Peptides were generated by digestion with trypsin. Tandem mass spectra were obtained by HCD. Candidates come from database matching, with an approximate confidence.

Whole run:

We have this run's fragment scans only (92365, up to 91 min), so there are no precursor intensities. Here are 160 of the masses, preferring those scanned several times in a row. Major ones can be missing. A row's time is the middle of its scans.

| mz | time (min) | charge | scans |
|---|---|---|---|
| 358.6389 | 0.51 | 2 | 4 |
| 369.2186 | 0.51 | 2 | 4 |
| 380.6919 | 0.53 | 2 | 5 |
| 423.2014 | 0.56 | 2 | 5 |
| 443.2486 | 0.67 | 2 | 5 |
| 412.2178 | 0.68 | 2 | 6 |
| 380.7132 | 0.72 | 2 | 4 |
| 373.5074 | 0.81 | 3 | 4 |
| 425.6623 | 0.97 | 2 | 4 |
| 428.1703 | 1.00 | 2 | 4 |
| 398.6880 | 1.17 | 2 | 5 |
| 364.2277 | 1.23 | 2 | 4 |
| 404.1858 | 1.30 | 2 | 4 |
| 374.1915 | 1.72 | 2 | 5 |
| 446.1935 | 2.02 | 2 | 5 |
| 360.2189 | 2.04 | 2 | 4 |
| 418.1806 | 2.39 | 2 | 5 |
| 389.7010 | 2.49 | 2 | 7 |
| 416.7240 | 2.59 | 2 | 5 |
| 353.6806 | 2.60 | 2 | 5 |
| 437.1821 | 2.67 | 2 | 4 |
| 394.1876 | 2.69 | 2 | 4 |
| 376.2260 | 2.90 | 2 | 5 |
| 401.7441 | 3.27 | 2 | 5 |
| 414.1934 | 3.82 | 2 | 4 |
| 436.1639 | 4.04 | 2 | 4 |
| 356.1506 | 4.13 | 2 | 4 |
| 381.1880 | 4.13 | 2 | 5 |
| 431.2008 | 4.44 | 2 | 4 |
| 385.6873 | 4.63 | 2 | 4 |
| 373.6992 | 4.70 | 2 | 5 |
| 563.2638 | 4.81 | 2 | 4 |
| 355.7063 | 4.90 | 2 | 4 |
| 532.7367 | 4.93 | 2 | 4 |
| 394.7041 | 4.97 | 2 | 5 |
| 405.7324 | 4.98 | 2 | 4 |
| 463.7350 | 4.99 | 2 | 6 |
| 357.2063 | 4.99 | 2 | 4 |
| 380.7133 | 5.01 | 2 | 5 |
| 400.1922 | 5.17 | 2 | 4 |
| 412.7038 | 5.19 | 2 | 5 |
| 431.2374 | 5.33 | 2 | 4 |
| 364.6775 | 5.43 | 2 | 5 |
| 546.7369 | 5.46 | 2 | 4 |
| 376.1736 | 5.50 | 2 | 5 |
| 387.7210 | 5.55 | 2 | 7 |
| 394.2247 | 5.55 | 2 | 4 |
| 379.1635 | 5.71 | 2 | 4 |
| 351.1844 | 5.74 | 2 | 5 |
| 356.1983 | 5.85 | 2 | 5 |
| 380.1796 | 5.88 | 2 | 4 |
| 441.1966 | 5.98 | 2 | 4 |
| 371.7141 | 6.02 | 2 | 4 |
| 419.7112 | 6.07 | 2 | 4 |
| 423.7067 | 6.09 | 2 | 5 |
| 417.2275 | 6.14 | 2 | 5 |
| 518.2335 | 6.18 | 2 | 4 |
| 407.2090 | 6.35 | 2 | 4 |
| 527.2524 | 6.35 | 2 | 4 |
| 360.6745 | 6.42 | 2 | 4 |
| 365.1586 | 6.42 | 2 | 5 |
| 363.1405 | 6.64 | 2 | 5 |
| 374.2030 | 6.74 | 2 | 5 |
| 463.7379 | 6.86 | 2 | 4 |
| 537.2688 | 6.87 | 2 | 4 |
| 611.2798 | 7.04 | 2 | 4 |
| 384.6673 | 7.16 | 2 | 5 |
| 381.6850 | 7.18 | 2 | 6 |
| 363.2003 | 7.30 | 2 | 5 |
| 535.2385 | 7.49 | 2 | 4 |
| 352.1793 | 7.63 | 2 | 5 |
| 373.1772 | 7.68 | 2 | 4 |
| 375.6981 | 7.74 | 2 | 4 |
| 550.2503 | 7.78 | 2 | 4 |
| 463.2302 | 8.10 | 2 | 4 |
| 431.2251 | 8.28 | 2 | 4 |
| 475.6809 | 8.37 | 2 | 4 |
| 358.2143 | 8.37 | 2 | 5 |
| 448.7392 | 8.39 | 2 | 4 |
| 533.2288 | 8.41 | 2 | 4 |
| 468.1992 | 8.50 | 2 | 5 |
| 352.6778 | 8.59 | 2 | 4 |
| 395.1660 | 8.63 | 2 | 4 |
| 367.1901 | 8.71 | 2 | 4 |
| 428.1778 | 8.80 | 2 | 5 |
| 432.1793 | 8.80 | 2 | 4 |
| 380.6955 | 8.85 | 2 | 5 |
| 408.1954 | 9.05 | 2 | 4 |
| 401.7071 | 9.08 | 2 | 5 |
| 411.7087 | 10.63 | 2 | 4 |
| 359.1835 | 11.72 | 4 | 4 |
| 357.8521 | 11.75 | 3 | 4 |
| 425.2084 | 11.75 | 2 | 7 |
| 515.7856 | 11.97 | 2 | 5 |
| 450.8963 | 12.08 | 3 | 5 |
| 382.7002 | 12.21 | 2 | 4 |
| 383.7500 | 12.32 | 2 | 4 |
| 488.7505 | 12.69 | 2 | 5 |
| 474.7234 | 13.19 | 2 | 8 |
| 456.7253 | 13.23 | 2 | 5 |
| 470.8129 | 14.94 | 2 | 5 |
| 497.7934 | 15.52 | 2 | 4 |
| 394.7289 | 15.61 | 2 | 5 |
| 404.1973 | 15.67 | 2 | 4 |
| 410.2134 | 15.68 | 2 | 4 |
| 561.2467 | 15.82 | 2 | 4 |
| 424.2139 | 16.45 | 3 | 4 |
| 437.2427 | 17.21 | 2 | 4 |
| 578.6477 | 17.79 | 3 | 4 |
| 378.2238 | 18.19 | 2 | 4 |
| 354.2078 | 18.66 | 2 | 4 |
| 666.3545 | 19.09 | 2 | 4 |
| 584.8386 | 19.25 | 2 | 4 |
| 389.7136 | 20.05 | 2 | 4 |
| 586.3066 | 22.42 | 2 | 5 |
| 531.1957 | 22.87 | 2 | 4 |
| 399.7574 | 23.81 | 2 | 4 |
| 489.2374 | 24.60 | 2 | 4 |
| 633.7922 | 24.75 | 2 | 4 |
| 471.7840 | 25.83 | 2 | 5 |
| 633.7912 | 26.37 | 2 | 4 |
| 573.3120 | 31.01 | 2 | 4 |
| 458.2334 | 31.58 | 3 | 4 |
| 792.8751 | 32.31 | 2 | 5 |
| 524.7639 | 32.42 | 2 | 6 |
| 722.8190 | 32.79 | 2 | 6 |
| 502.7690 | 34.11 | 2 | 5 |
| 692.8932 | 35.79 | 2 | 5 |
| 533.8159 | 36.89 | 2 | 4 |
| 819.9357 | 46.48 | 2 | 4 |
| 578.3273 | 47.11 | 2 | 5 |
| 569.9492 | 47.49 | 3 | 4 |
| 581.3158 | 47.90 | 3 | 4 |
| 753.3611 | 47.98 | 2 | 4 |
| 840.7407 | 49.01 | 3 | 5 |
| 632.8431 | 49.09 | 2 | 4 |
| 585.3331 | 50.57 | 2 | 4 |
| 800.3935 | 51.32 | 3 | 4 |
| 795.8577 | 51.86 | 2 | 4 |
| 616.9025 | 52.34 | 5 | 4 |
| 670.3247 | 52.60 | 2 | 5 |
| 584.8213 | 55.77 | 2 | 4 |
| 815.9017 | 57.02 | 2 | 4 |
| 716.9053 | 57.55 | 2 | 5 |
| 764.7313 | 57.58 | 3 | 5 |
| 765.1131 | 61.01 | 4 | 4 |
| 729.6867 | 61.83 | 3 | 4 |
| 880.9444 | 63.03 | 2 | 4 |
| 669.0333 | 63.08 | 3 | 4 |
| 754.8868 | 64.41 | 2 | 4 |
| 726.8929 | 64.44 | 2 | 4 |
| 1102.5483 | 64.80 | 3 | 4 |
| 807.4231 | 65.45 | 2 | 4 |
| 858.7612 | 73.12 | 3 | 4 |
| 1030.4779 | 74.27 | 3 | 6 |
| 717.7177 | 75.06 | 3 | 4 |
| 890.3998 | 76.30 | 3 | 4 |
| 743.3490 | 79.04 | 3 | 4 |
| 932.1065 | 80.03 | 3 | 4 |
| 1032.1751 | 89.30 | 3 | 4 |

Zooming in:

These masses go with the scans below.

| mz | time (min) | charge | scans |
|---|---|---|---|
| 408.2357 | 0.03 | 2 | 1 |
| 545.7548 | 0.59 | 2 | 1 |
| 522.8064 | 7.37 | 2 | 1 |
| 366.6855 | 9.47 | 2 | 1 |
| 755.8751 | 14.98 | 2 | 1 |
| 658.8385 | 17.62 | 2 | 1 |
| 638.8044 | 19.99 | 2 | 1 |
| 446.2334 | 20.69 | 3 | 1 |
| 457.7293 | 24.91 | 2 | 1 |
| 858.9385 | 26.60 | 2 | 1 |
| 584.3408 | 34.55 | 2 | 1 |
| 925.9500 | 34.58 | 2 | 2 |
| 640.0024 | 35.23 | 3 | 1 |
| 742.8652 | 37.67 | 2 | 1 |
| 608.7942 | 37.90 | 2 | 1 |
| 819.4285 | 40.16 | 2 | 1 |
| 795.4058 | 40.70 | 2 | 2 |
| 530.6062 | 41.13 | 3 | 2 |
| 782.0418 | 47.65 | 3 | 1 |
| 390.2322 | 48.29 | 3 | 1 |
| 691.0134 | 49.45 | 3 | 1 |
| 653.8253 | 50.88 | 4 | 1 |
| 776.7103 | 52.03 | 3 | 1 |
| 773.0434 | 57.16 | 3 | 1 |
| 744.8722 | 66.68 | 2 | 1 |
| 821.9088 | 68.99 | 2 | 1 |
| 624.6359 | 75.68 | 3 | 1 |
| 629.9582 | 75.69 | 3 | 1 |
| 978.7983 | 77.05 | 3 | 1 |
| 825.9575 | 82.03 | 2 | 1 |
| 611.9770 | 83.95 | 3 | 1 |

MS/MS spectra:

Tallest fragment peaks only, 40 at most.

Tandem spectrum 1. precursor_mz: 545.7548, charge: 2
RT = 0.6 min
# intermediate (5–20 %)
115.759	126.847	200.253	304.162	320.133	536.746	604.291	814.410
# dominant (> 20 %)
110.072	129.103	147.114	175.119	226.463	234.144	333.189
Peptide call: no confident match

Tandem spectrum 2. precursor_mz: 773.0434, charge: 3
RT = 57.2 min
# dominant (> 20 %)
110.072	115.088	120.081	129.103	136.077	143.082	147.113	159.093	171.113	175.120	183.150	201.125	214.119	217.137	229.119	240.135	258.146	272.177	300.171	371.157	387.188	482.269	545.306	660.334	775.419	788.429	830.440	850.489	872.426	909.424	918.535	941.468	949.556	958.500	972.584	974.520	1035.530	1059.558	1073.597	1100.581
Peptide call: GTVELPGTDGETTTQGLDGLAER, probability 0.90
Ion assignments:
175.120 y1
240.135 b3-H2O
258.146 b3
371.157 internal-PGTD
387.188 b4
545.306 y5
660.334 y6
830.440 y8
941.468 y9-NH3
958.500 y9

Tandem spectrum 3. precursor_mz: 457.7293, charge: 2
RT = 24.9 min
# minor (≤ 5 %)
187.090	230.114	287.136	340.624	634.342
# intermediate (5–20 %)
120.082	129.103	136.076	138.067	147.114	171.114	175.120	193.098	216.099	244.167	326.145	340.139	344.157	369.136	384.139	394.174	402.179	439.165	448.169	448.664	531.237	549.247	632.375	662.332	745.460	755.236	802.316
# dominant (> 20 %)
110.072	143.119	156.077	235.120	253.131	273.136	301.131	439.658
Peptide call: HYTFLPH, probability 0.98
Ion assignments:
110.072 Imm-H
120.082 Imm-F
136.076 Imm-Y
138.067 y1-H2O
156.077 y1
235.120 y2-H2O
253.131 y2
273.136 a2
301.131 b2
402.179 b3
531.237 b4-H2O
549.247 b4
634.342 a5
662.332 b5

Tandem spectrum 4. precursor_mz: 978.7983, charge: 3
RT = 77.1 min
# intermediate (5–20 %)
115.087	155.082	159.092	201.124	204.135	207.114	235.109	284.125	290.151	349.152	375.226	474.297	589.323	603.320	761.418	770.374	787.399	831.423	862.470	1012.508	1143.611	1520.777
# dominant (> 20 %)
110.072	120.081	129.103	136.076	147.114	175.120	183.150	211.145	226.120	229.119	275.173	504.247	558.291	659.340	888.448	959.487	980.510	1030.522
Peptide call: AYNFGN(deam)GVTFGDGYVEVLAATQTPGEAGK, probability 0.70
Ion assignments:
120.081 Imm-F
129.103 y1-H2O
136.076 Imm-Y
147.114 y1
155.082 internal-PG
201.124 internal-VT
204.135 y2
207.114 a2
229.119 internal-VE
235.109 b2
275.173 y3
284.125 internal-PGE
349.152 b3
558.291 y6
659.340 y7
770.374 y8-NH3
787.399 y8
888.448 y9
959.487 y10
1012.508 y11-H2O
1030.522 y11
1143.611 y12

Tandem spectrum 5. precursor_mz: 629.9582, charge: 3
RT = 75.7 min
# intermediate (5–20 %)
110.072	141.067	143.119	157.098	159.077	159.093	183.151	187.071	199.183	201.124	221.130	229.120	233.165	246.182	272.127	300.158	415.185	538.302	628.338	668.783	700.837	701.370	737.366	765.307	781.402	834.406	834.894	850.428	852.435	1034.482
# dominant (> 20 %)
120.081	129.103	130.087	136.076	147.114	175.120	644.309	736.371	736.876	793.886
Peptide call: GVDLDALLDM(ox)STDELVK with a calcium ion in place of two protons (+37.947 Da); the site is not settled, probability 0.40
Ion assignments:
129.103 a2
130.087 y1-NH3
147.114 y1
157.098 b2
246.182 y2
272.127 b3
300.158 internal-LDA
415.185 internal-DLDA

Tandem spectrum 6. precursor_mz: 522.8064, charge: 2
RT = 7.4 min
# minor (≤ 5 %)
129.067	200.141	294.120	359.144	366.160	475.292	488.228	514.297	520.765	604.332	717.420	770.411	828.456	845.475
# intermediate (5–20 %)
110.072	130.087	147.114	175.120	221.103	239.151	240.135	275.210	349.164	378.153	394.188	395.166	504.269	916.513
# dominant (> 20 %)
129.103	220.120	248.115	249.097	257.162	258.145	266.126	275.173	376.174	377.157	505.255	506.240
Peptide call: KAQLEAEKK, probability 0.90
Ion assignments:
129.103 y1-H2O
130.087 y1-NH3
147.114 y1
200.141 b2
275.210 y2
475.292 y4
514.297 precursor-NH3(2+)
604.332 y5
717.420 y6
770.411 b7
828.456 y7-NH3
845.475 y7
916.513 y8

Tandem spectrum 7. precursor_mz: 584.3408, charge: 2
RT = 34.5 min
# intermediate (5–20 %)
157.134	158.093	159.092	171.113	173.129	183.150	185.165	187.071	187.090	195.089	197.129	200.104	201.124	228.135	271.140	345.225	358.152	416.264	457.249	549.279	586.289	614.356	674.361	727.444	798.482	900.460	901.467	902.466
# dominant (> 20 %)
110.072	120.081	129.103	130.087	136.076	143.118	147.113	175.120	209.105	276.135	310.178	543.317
Peptide call: VAGAAALAPAIDK, probability 0.99
Ion assignments:
129.103 y1-H2O
130.087 y1-NH3
143.118 a2
147.113 y1
171.113 b2
200.104 internal-AGA
228.135 b3
271.140 internal-AGAA
543.317 y5
614.356 y6
727.444 y7
798.482 y8

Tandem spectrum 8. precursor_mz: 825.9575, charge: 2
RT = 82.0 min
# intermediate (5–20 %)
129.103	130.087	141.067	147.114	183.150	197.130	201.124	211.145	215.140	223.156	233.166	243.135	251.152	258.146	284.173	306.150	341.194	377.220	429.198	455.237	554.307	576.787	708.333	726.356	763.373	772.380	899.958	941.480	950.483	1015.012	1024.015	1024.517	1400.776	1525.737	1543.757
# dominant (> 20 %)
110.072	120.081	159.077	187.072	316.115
Peptide call: HLEELLEELVTIGR, probability 0.30 / HLEELLEELVTLGR, probability 0.30
These differ only by I and L, which have the same mass.
Ion assignments, taking the likeliest candidate:
110.072 Imm-H
223.156 a2
251.152 b2
1400.776 y12

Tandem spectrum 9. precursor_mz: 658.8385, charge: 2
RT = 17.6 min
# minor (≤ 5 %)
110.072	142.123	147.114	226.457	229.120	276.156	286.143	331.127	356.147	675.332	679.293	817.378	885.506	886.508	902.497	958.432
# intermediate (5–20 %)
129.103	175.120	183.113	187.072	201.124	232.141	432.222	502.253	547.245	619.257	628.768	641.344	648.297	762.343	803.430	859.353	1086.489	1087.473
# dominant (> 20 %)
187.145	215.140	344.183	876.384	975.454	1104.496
Peptide call: GEVEVKEEEIR, probability 0.90
Ion assignments:
175.120 y1
187.072 b2
286.143 b3
675.332 y5
803.430 y6
902.497 y7
Likely co-fragmented peptide: TIEVNNTDAEGR (2+, m/z 659.81): b2 215.140, y2 232.141, b3 344.183, y4 432.222, y5 547.245, y6 648.297, y7 762.343, y8 876.384, y9 975.454, y10 1104.496

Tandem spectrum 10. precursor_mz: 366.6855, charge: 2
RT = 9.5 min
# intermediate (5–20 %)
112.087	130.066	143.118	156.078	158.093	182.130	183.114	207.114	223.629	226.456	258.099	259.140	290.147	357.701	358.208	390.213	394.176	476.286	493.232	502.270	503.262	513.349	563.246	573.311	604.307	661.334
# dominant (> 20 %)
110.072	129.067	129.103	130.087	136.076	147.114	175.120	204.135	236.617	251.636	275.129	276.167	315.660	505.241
Peptide call: AGVDNTR, probability 0.95
Ion assignments:
112.087 Imm-R-NH3
129.067 b2
158.093 y1-NH3
175.120 y1
259.140 y2-NH3
276.167 y2
390.213 y3
505.241 y4
604.307 y5
661.334 y6

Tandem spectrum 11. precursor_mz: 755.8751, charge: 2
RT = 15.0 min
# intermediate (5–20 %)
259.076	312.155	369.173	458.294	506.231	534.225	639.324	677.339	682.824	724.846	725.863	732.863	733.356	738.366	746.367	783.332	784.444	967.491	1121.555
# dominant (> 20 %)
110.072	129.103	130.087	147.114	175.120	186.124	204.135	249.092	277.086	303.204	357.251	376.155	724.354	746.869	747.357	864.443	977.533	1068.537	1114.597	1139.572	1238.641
Peptide call: AMGHHITVISSSDR, probability 0.90
Ion assignments:
110.072 Imm-H
175.120 y1
506.231 a5
534.225 b5
746.367 y7-NH3
746.869 precursor-H2O(2+)
747.357 precursor-NH3(2+)
864.443 y8
977.533 y9
1114.597 y10

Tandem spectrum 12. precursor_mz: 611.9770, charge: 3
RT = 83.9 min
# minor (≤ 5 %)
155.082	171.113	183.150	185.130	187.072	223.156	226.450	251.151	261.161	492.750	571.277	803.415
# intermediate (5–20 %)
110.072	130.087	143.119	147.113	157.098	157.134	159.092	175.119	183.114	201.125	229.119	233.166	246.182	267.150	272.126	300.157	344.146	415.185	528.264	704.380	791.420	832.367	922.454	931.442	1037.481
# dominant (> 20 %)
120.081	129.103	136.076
Peptide call: GVDLDALLDMSTDELVK, probability 0.99
Ion assignments:
129.103 a2
130.087 y1-NH3
147.113 y1
157.098 b2
246.182 y2
272.126 b3
300.157 internal-LDA
344.146 internal-DLD
415.185 internal-DLDA
571.277 b6
704.380 y6
791.420 y7
922.454 y8
1037.481 y9

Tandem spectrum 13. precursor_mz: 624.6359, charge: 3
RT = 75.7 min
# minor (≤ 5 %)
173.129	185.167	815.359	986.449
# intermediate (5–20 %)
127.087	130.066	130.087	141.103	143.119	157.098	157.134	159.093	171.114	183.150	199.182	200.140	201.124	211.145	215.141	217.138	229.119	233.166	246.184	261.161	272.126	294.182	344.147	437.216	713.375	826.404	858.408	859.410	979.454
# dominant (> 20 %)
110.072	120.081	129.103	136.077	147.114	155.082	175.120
Peptide call: GVDLDALLDM(ox)STDELVK + a sodium ion in place of a proton (+21.982 Da) (site open), probability 0.40
Ion assignments:
129.103 a2
130.087 y1-NH3
147.114 y1
157.098 b2
246.184 y2
272.126 b3
344.147 internal-DLD
858.408 y15(2+)

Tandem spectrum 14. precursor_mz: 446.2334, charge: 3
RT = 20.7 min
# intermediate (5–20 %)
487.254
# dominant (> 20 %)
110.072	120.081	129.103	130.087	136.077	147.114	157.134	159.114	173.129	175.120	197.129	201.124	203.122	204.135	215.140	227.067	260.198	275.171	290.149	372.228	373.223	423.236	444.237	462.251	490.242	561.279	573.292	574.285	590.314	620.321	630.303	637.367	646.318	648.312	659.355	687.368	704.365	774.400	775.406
Peptide call: RFADASVQSDIK, probability 0.99
Ion assignments:
120.081 Imm-F
129.103 y1-H2O
130.087 y1-NH3
147.114 y1
260.198 y2
462.251 y4
490.242 b4
561.279 b5
573.292 y5-NH3
590.314 y5
620.321 a6
630.303 b6-H2O
648.312 b6

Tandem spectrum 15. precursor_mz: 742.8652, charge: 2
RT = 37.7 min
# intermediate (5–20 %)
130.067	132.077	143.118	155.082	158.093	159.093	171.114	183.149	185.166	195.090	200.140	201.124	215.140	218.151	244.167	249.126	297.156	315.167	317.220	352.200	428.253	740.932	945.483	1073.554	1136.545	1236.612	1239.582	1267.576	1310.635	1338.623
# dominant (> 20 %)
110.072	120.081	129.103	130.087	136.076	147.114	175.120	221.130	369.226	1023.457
Peptide call: TFYQDRPDIMAK, probability 0.99
Ion assignments:
120.081 Imm-F
129.103 y1-H2O
130.087 y1-NH3
136.076 Imm-Y
147.114 y1
200.140 y2-H2O
201.124 y2-NH3
218.151 y2
221.130 a2
249.126 b2
945.483 y8
1023.457 b8
1073.554 y9
1136.545 b9
1236.612 y10
1239.582 a10
1267.576 b10
1310.635 a11
1338.623 b11

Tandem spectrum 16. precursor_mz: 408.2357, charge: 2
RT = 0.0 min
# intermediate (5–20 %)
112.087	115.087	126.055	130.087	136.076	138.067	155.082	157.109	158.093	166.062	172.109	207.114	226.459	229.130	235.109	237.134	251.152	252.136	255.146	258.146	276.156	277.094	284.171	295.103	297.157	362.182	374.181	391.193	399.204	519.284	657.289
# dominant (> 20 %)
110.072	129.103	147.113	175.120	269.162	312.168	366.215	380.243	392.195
Peptide call: unknown

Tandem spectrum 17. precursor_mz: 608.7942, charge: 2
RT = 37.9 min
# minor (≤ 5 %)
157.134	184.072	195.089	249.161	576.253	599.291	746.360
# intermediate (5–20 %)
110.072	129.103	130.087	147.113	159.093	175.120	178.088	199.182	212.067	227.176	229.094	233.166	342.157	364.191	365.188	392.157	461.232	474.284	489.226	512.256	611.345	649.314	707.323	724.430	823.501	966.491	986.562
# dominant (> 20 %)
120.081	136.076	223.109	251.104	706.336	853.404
Peptide call: SYLFGHFSMK, probability 0.99
Ion assignments:
110.072 Imm-H
120.081 Imm-F
129.103 y1-H2O
130.087 y1-NH3
136.076 Imm-Y
147.113 y1
195.089 internal-GH
223.109 a2
251.104 b2
342.157 internal-FGH
364.191 b3
365.188 y3
489.226 internal-FGHF
512.256 y4
649.314 y5
706.336 y6
853.404 y7
966.491 y8

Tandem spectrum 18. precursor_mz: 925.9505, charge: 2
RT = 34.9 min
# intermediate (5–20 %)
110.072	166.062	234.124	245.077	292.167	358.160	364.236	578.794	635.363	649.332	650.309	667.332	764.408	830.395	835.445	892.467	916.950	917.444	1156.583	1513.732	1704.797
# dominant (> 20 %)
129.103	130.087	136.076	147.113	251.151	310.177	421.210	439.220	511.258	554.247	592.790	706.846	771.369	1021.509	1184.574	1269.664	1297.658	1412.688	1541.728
Peptide call: LHLRDEAGEYLDEYK, probability 0.99
Ion assignments:
110.072 Imm-H
129.103 y1-H2O
130.087 y1-NH3
136.076 Imm-Y
147.113 y1
245.077 internal-DE
251.151 b2
292.167 y2-H2O
310.177 y2
358.160 internal-LDE
364.236 b3
421.210 y3-H2O
439.220 y3
511.258 b9(2+)
554.247 y4
592.790 b10(2+)
635.363 b5
649.332 b11(2+)
650.309 y5-NH3
667.332 y5
706.846 b12(2+)
764.408 b6
771.369 b13(2+)
830.395 y6
835.445 b7
892.467 b8
916.950 precursor-H2O(2+)
917.444 precursor-NH3(2+)
1021.509 b9
1156.583 a10
1184.574 b10
1269.664 a11
1297.658 b11
1412.688 b12
1513.732 a13
1541.728 b13
1704.797 b14

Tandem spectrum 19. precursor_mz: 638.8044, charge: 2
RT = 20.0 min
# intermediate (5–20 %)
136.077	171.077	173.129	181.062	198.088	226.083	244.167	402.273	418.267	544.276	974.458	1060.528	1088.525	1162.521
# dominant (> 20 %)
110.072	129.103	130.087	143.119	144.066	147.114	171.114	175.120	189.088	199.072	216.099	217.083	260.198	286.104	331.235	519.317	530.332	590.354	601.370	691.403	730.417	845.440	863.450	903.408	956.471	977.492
Peptide call: DTSQDEAGAAAIK, probability 0.99
Ion assignments:
129.103 y1-H2O
130.087 y1-NH3
147.114 y1
189.088 a2
198.088 internal-SQ-H2O
199.072 b2-H2O
216.099 internal-SQ
217.083 b2
260.198 y2
286.104 b3-H2O
331.235 y3
402.273 y4
530.332 y6
601.370 y7
730.417 y8
845.440 y9
956.471 y10-NH3
1060.528 y11
Likely co-fragmented peptide: GLQNGDTATSAIK (2+, m/z 638.33): b2 171.114, y4 418.267, y5 519.317, y6 590.354, y7 691.403, y9 863.450, y10 977.492

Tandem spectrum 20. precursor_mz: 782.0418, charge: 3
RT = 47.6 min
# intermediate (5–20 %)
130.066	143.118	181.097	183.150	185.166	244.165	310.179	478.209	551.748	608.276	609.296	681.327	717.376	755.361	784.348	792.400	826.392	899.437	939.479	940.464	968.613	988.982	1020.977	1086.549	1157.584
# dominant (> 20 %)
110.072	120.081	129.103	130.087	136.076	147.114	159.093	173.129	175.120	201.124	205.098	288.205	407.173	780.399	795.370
Peptide call: FGVPM(ox)GYGGPHAAFLATSQEYK, probability 0.90
Ion assignments:
110.072 Imm-H
120.081 Imm-F
129.103 y1-H2O
130.087 y1-NH3
136.076 Imm-Y
147.114 y1
205.098 b2
310.179 y2
755.361 y6
795.370 b16(2+)
826.392 y7
939.479 y8
988.982 y19-CH4SO(2+)
1020.977 y19(2+)
1086.549 y9
1157.584 y10

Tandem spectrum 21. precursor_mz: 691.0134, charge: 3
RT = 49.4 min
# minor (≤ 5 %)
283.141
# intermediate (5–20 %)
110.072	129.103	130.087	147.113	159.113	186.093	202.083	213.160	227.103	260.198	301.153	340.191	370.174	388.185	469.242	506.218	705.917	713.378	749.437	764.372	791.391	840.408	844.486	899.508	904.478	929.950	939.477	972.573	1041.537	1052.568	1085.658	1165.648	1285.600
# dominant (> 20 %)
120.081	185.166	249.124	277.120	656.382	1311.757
Peptide call: VLTTEEIDEHLTAISERD, probability 0.90
Ion assignments:
110.072 Imm-H
185.166 a2
213.160 b2
301.153 y5-H2O(2+)
506.218 y4
764.372 y13(2+)
791.391 y7
904.478 y8
929.950 y16(2+)
1041.537 y9
1285.600 y11

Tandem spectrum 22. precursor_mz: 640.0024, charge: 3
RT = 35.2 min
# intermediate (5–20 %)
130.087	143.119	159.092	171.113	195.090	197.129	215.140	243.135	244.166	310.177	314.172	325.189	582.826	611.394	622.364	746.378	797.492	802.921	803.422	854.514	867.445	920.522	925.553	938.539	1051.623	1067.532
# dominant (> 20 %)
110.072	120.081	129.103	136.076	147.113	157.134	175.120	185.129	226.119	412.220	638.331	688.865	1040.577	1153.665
Peptide call: ALEIDPDNRDVKLEYK, probability 0.90
Ion assignments:
129.103 y1-H2O
130.087 y1-NH3
136.076 Imm-Y
147.113 y1
157.134 a2
185.129 b2
310.177 y2
314.172 b3
582.826 y9(2+)
688.865 y11(2+)
746.378 y12(2+)
802.921 y13(2+)
803.422 y13(2+) M+1
867.445 y14(2+)

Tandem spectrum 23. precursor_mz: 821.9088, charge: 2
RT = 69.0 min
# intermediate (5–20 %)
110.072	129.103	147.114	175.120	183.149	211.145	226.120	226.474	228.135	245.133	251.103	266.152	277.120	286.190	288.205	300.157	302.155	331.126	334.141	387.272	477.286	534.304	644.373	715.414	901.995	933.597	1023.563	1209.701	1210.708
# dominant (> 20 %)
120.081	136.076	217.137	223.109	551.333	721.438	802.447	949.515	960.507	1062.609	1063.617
Peptide call: SYSDQIFSAAADVLR, probability 0.99
Ion assignments:
120.081 Imm-F
136.076 Imm-Y
175.120 y1
223.109 a2
251.103 b2
288.205 y2
331.126 internal-SDQ
387.272 y3
644.373 y6
715.414 y7
802.447 y8
949.515 y9
1062.609 y10
1063.617 y10 M+1

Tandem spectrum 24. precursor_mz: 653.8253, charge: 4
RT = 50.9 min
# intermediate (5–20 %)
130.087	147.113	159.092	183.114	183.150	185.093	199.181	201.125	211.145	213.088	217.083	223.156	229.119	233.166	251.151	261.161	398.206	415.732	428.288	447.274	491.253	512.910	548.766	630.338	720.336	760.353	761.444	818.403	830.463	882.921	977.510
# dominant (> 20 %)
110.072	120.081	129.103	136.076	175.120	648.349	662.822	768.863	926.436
Peptide call: HLPVSNISEVPDLDDQYREVMR, probability 0.99
Ion assignments:
110.072 Imm-H
136.076 Imm-Y
175.120 y1
183.114 internal-IS-H2O
183.150 internal-LP-CO
185.093 internal-PD-CO
201.125 internal-IS
211.145 internal-LP
213.088 internal-PD
217.083 internal-SE
223.156 a2
229.119 internal-EV
251.151 b2
398.206 internal-PVSN
415.732 b8-H2O(2+)
447.274 b4
491.253 y7(2+)
512.910 y12(3+)
548.766 y8(2+)
630.338 b6-H2O
648.349 b6
662.822 y10(2+)
720.336 y11(2+)
760.353 y12-NH3(2+)
768.863 y12(2+)
818.403 y13(2+)
830.463 b8-H2O
882.921 y14(2+)
926.436 y15(2+)
977.510 b9

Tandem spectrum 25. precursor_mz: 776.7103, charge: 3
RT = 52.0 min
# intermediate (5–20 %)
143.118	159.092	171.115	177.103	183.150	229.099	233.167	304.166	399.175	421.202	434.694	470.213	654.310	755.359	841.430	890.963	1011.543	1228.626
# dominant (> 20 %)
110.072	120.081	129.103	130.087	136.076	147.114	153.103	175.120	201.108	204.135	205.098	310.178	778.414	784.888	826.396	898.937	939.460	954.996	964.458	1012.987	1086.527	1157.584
Relative to scan 20, the neutral mass is about 15.99 Da lighter. The peaks in common include scan 20's b2, y1, y2, y6, y7 and y10. Moved by the same mass, divided by the ion's charge: that scan's y19(2+) to 1012.987.
Peptide call: FGVPMGYGGPHAAFLATSQEYK, probability 0.99
Ion assignments:
110.072 Imm-H
120.081 Imm-F
129.103 y1-H2O
130.087 y1-NH3
136.076 Imm-Y
147.114 y1
177.103 a2
205.098 b2
304.166 b3
310.178 y2
654.310 y5
755.359 y6
826.396 y7
898.937 y17(2+)
964.458 y18(2+)
1012.987 y19(2+)
1157.584 y10
1228.626 y11

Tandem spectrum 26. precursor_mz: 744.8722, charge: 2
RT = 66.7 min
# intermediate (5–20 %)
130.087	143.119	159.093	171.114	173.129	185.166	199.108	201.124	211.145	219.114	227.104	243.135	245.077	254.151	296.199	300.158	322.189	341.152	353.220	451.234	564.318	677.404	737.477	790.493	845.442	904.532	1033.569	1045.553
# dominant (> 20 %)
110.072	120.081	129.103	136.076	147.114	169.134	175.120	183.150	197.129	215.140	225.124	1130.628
Peptide call: EDNPENLLLEFR, probability 0.99
Ion assignments:
120.081 Imm-F
175.120 y1
245.077 b2
322.189 y2
451.234 y3
564.318 y4
677.404 y5
790.493 y6
904.532 y7
1033.569 y8
1130.628 y9

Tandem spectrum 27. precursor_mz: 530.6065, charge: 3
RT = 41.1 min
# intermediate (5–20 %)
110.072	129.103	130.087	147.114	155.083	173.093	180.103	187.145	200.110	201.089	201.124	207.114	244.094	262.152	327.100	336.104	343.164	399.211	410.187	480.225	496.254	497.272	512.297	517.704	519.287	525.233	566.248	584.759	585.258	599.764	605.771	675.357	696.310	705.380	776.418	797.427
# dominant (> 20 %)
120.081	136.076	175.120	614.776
Peptide call: NEVETQIASVTEAAK, probability 0.90
Ion assignments:
129.103 y1-H2O
130.087 y1-NH3
147.114 y1
201.124 y2-NH3
244.094 b2
343.164 b3
705.380 y7
776.418 y8

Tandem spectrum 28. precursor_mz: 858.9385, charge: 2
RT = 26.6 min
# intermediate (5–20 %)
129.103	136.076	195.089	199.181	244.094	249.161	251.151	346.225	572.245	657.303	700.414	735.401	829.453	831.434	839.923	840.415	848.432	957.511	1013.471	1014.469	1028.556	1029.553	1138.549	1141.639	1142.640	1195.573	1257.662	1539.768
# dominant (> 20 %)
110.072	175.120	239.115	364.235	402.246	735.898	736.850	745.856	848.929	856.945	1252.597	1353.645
Peptide call: LLHTGGGSYSQVDLNR, probability 0.75
Ion assignments:
110.072 Imm-H
136.076 Imm-Y
175.120 y1
199.181 a2
239.115 internal-HT
251.151 internal-LH
346.225 b3-H2O
364.235 b3
402.246 y3
736.850 y14-H2O(2+)
745.856 y14(2+)
831.434 y7
1138.549 y10
1195.573 y11
1252.597 y12
1353.645 y13

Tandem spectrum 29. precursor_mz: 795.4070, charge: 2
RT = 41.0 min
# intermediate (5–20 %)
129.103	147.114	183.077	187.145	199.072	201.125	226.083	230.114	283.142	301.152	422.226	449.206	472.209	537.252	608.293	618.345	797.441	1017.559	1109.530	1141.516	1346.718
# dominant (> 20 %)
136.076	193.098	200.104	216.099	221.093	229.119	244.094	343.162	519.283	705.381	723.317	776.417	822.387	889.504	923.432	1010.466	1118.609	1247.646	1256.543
The same neutral mass as scan 27, at another charge and at about the same time. Recurring here: that scan's b2, b3, y1, y7 and y8.
Peptide call: NEVETQIASVTEAAK, probability 0.99
Ion assignments:
129.103 y1-H2O
147.114 y1
201.125 y2-NH3
216.099 a2
226.083 b2-H2O
229.119 internal-EV
230.114 internal-TQ
244.094 b2
343.162 b3
472.209 b4
519.283 y5
618.345 y6
705.381 y7
776.417 y8
889.504 y9
1017.559 y10
1118.609 y11
1247.646 y12
1346.718 y13
Likely co-fragmented peptide: GYIDMSTVDADTSSK (2+, m/z 795.35): b2 221.093, y4 422.226, b4 449.206, y5 537.252, y6 608.293, y7 723.317, y8 822.387, y9 923.432, y10 1010.466, y12 1256.543

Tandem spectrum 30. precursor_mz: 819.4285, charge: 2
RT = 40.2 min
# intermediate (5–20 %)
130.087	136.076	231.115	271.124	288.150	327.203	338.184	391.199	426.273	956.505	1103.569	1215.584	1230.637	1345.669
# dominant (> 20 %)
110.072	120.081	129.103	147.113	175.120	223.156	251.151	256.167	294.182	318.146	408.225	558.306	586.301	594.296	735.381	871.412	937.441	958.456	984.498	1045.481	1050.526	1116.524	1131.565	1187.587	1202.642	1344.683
Peptide call: MRPETAQGIFVNFK, probability 0.99
Ion assignments:
120.081 Imm-F
129.103 y1-H2O
130.087 y1-NH3
147.113 y1
271.124 b2-NH3
288.150 b2
294.182 y2
391.199 y3-NH3
408.225 y3
871.412 b8
956.505 a9
984.498 b9
1103.569 a10
1131.565 b10
1202.642 a11
1230.637 b11
1344.683 b12

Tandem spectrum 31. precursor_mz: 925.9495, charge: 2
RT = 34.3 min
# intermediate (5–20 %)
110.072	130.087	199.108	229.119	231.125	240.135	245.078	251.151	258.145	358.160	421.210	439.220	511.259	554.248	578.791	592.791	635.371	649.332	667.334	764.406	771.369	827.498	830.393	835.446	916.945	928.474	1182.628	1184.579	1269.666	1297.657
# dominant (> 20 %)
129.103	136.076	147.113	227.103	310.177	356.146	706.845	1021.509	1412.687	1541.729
Same precursor as scan 18. Recurring here: scan 18's b13, b13(2+), y1, y2, y3, y4, y5 and y6.
Peptide call: LHLRDEAGEYLDEYK, probability 0.99
Ion assignments:
110.072 Imm-H
129.103 y1-H2O
130.087 y1-NH3
136.076 Imm-Y
147.113 y1
229.119 internal-LD
245.078 internal-DE
251.151 b2
310.177 y2
358.160 internal-LDE
421.210 y3-H2O
439.220 y3
511.259 b9(2+)
554.248 y4
592.791 b10(2+)
635.371 b5
649.332 b11(2+)
667.334 y5
706.845 b12(2+)
764.406 b6
771.369 b13(2+)
830.393 y6
835.446 b7
916.945 precursor-H2O(2+)
1021.509 b9
1184.579 b10
1269.666 a11
1297.657 b11
1412.687 b12
1541.729 b13

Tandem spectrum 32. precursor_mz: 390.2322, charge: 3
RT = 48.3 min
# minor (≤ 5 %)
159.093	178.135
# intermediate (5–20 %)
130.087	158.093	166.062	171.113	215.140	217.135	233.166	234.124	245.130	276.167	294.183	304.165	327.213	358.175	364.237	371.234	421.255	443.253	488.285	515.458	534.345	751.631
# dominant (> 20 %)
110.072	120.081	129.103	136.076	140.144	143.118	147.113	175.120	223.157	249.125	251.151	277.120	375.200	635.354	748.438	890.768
Peptide call: GLLHIFLAER, probability 0.99
Ion assignments:
110.072 Imm-H
120.081 Imm-F
143.118 a2
158.093 y1-NH3
171.113 b2
175.120 y1
223.157 internal-LH-CO
251.151 internal-LH
304.165 y2
358.175 y3-NH3
364.237 internal-LLH
375.200 y3
421.255 b4
443.253 y7(2+)
488.285 y4
534.345 b5
635.354 y5
748.438 y6

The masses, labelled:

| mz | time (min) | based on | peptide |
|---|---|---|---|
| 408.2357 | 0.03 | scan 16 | unassigned |
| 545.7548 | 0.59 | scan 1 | unassigned |
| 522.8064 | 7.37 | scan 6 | KAQLEAEKK |
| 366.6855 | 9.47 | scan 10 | AGVDNTR |
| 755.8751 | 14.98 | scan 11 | AMGHHITVISSSDR |
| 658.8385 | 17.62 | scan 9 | GEVEVKEEEIR |
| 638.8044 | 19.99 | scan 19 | DTSQDEAGAAAIK |
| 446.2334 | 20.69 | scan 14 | RFADASVQSDIK |
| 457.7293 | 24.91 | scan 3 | HYTFLPH |
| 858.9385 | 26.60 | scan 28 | LLHTGGGSYSQVDLNR (uncertain) |
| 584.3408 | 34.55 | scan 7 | VAGAAALAPAIDK |
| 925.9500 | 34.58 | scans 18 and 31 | LHLRDEAGEYLDEYK |
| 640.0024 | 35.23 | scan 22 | ALEIDPDNRDVKLEYK |
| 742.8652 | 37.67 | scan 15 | TFYQDRPDIMAK |
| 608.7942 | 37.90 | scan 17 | SYLFGHFSMK |
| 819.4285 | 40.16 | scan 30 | MRPETAQGIFVNFK |
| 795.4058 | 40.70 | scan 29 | NEVETQIASVTEAAK |
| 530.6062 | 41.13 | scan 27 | NEVETQIASVTEAAK |
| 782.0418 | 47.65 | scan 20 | FGVPM(ox)GYGGPHAAFLATSQEYK |
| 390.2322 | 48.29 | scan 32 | GLLHIFLAER |
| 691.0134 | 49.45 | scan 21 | VLTTEEIDEHLTAISERD |
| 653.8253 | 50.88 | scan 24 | HLPVSNISEVPDLDDQYREVMR |
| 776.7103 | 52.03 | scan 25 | FGVPMGYGGPHAAFLATSQEYK |
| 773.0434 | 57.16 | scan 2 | GTVELPGTDGETTTQGLDGLAER |
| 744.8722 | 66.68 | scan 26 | EDNPENLLLEFR |
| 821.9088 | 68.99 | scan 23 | SYSDQIFSAAADVLR |
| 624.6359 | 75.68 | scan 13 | GVDLDALLDM(ox)STDELVK with a sodium ion in place of a proton (+21.982 Da); the site is not settled (only a guess) |
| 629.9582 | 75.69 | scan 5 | GVDLDALLDM(ox)STDELVK, carrying a calcium ion in place of two protons (+37.947 Da) at an undetermined site (only a guess) |
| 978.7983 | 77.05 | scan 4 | AYNFGN(deam)GVTFGDGYVEVLAATQTPGEAGK (uncertain) |
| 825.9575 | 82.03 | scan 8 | HLEELLEELVTIGR (only a guess) |
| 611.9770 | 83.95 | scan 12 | GVDLDALLDMSTDELVK |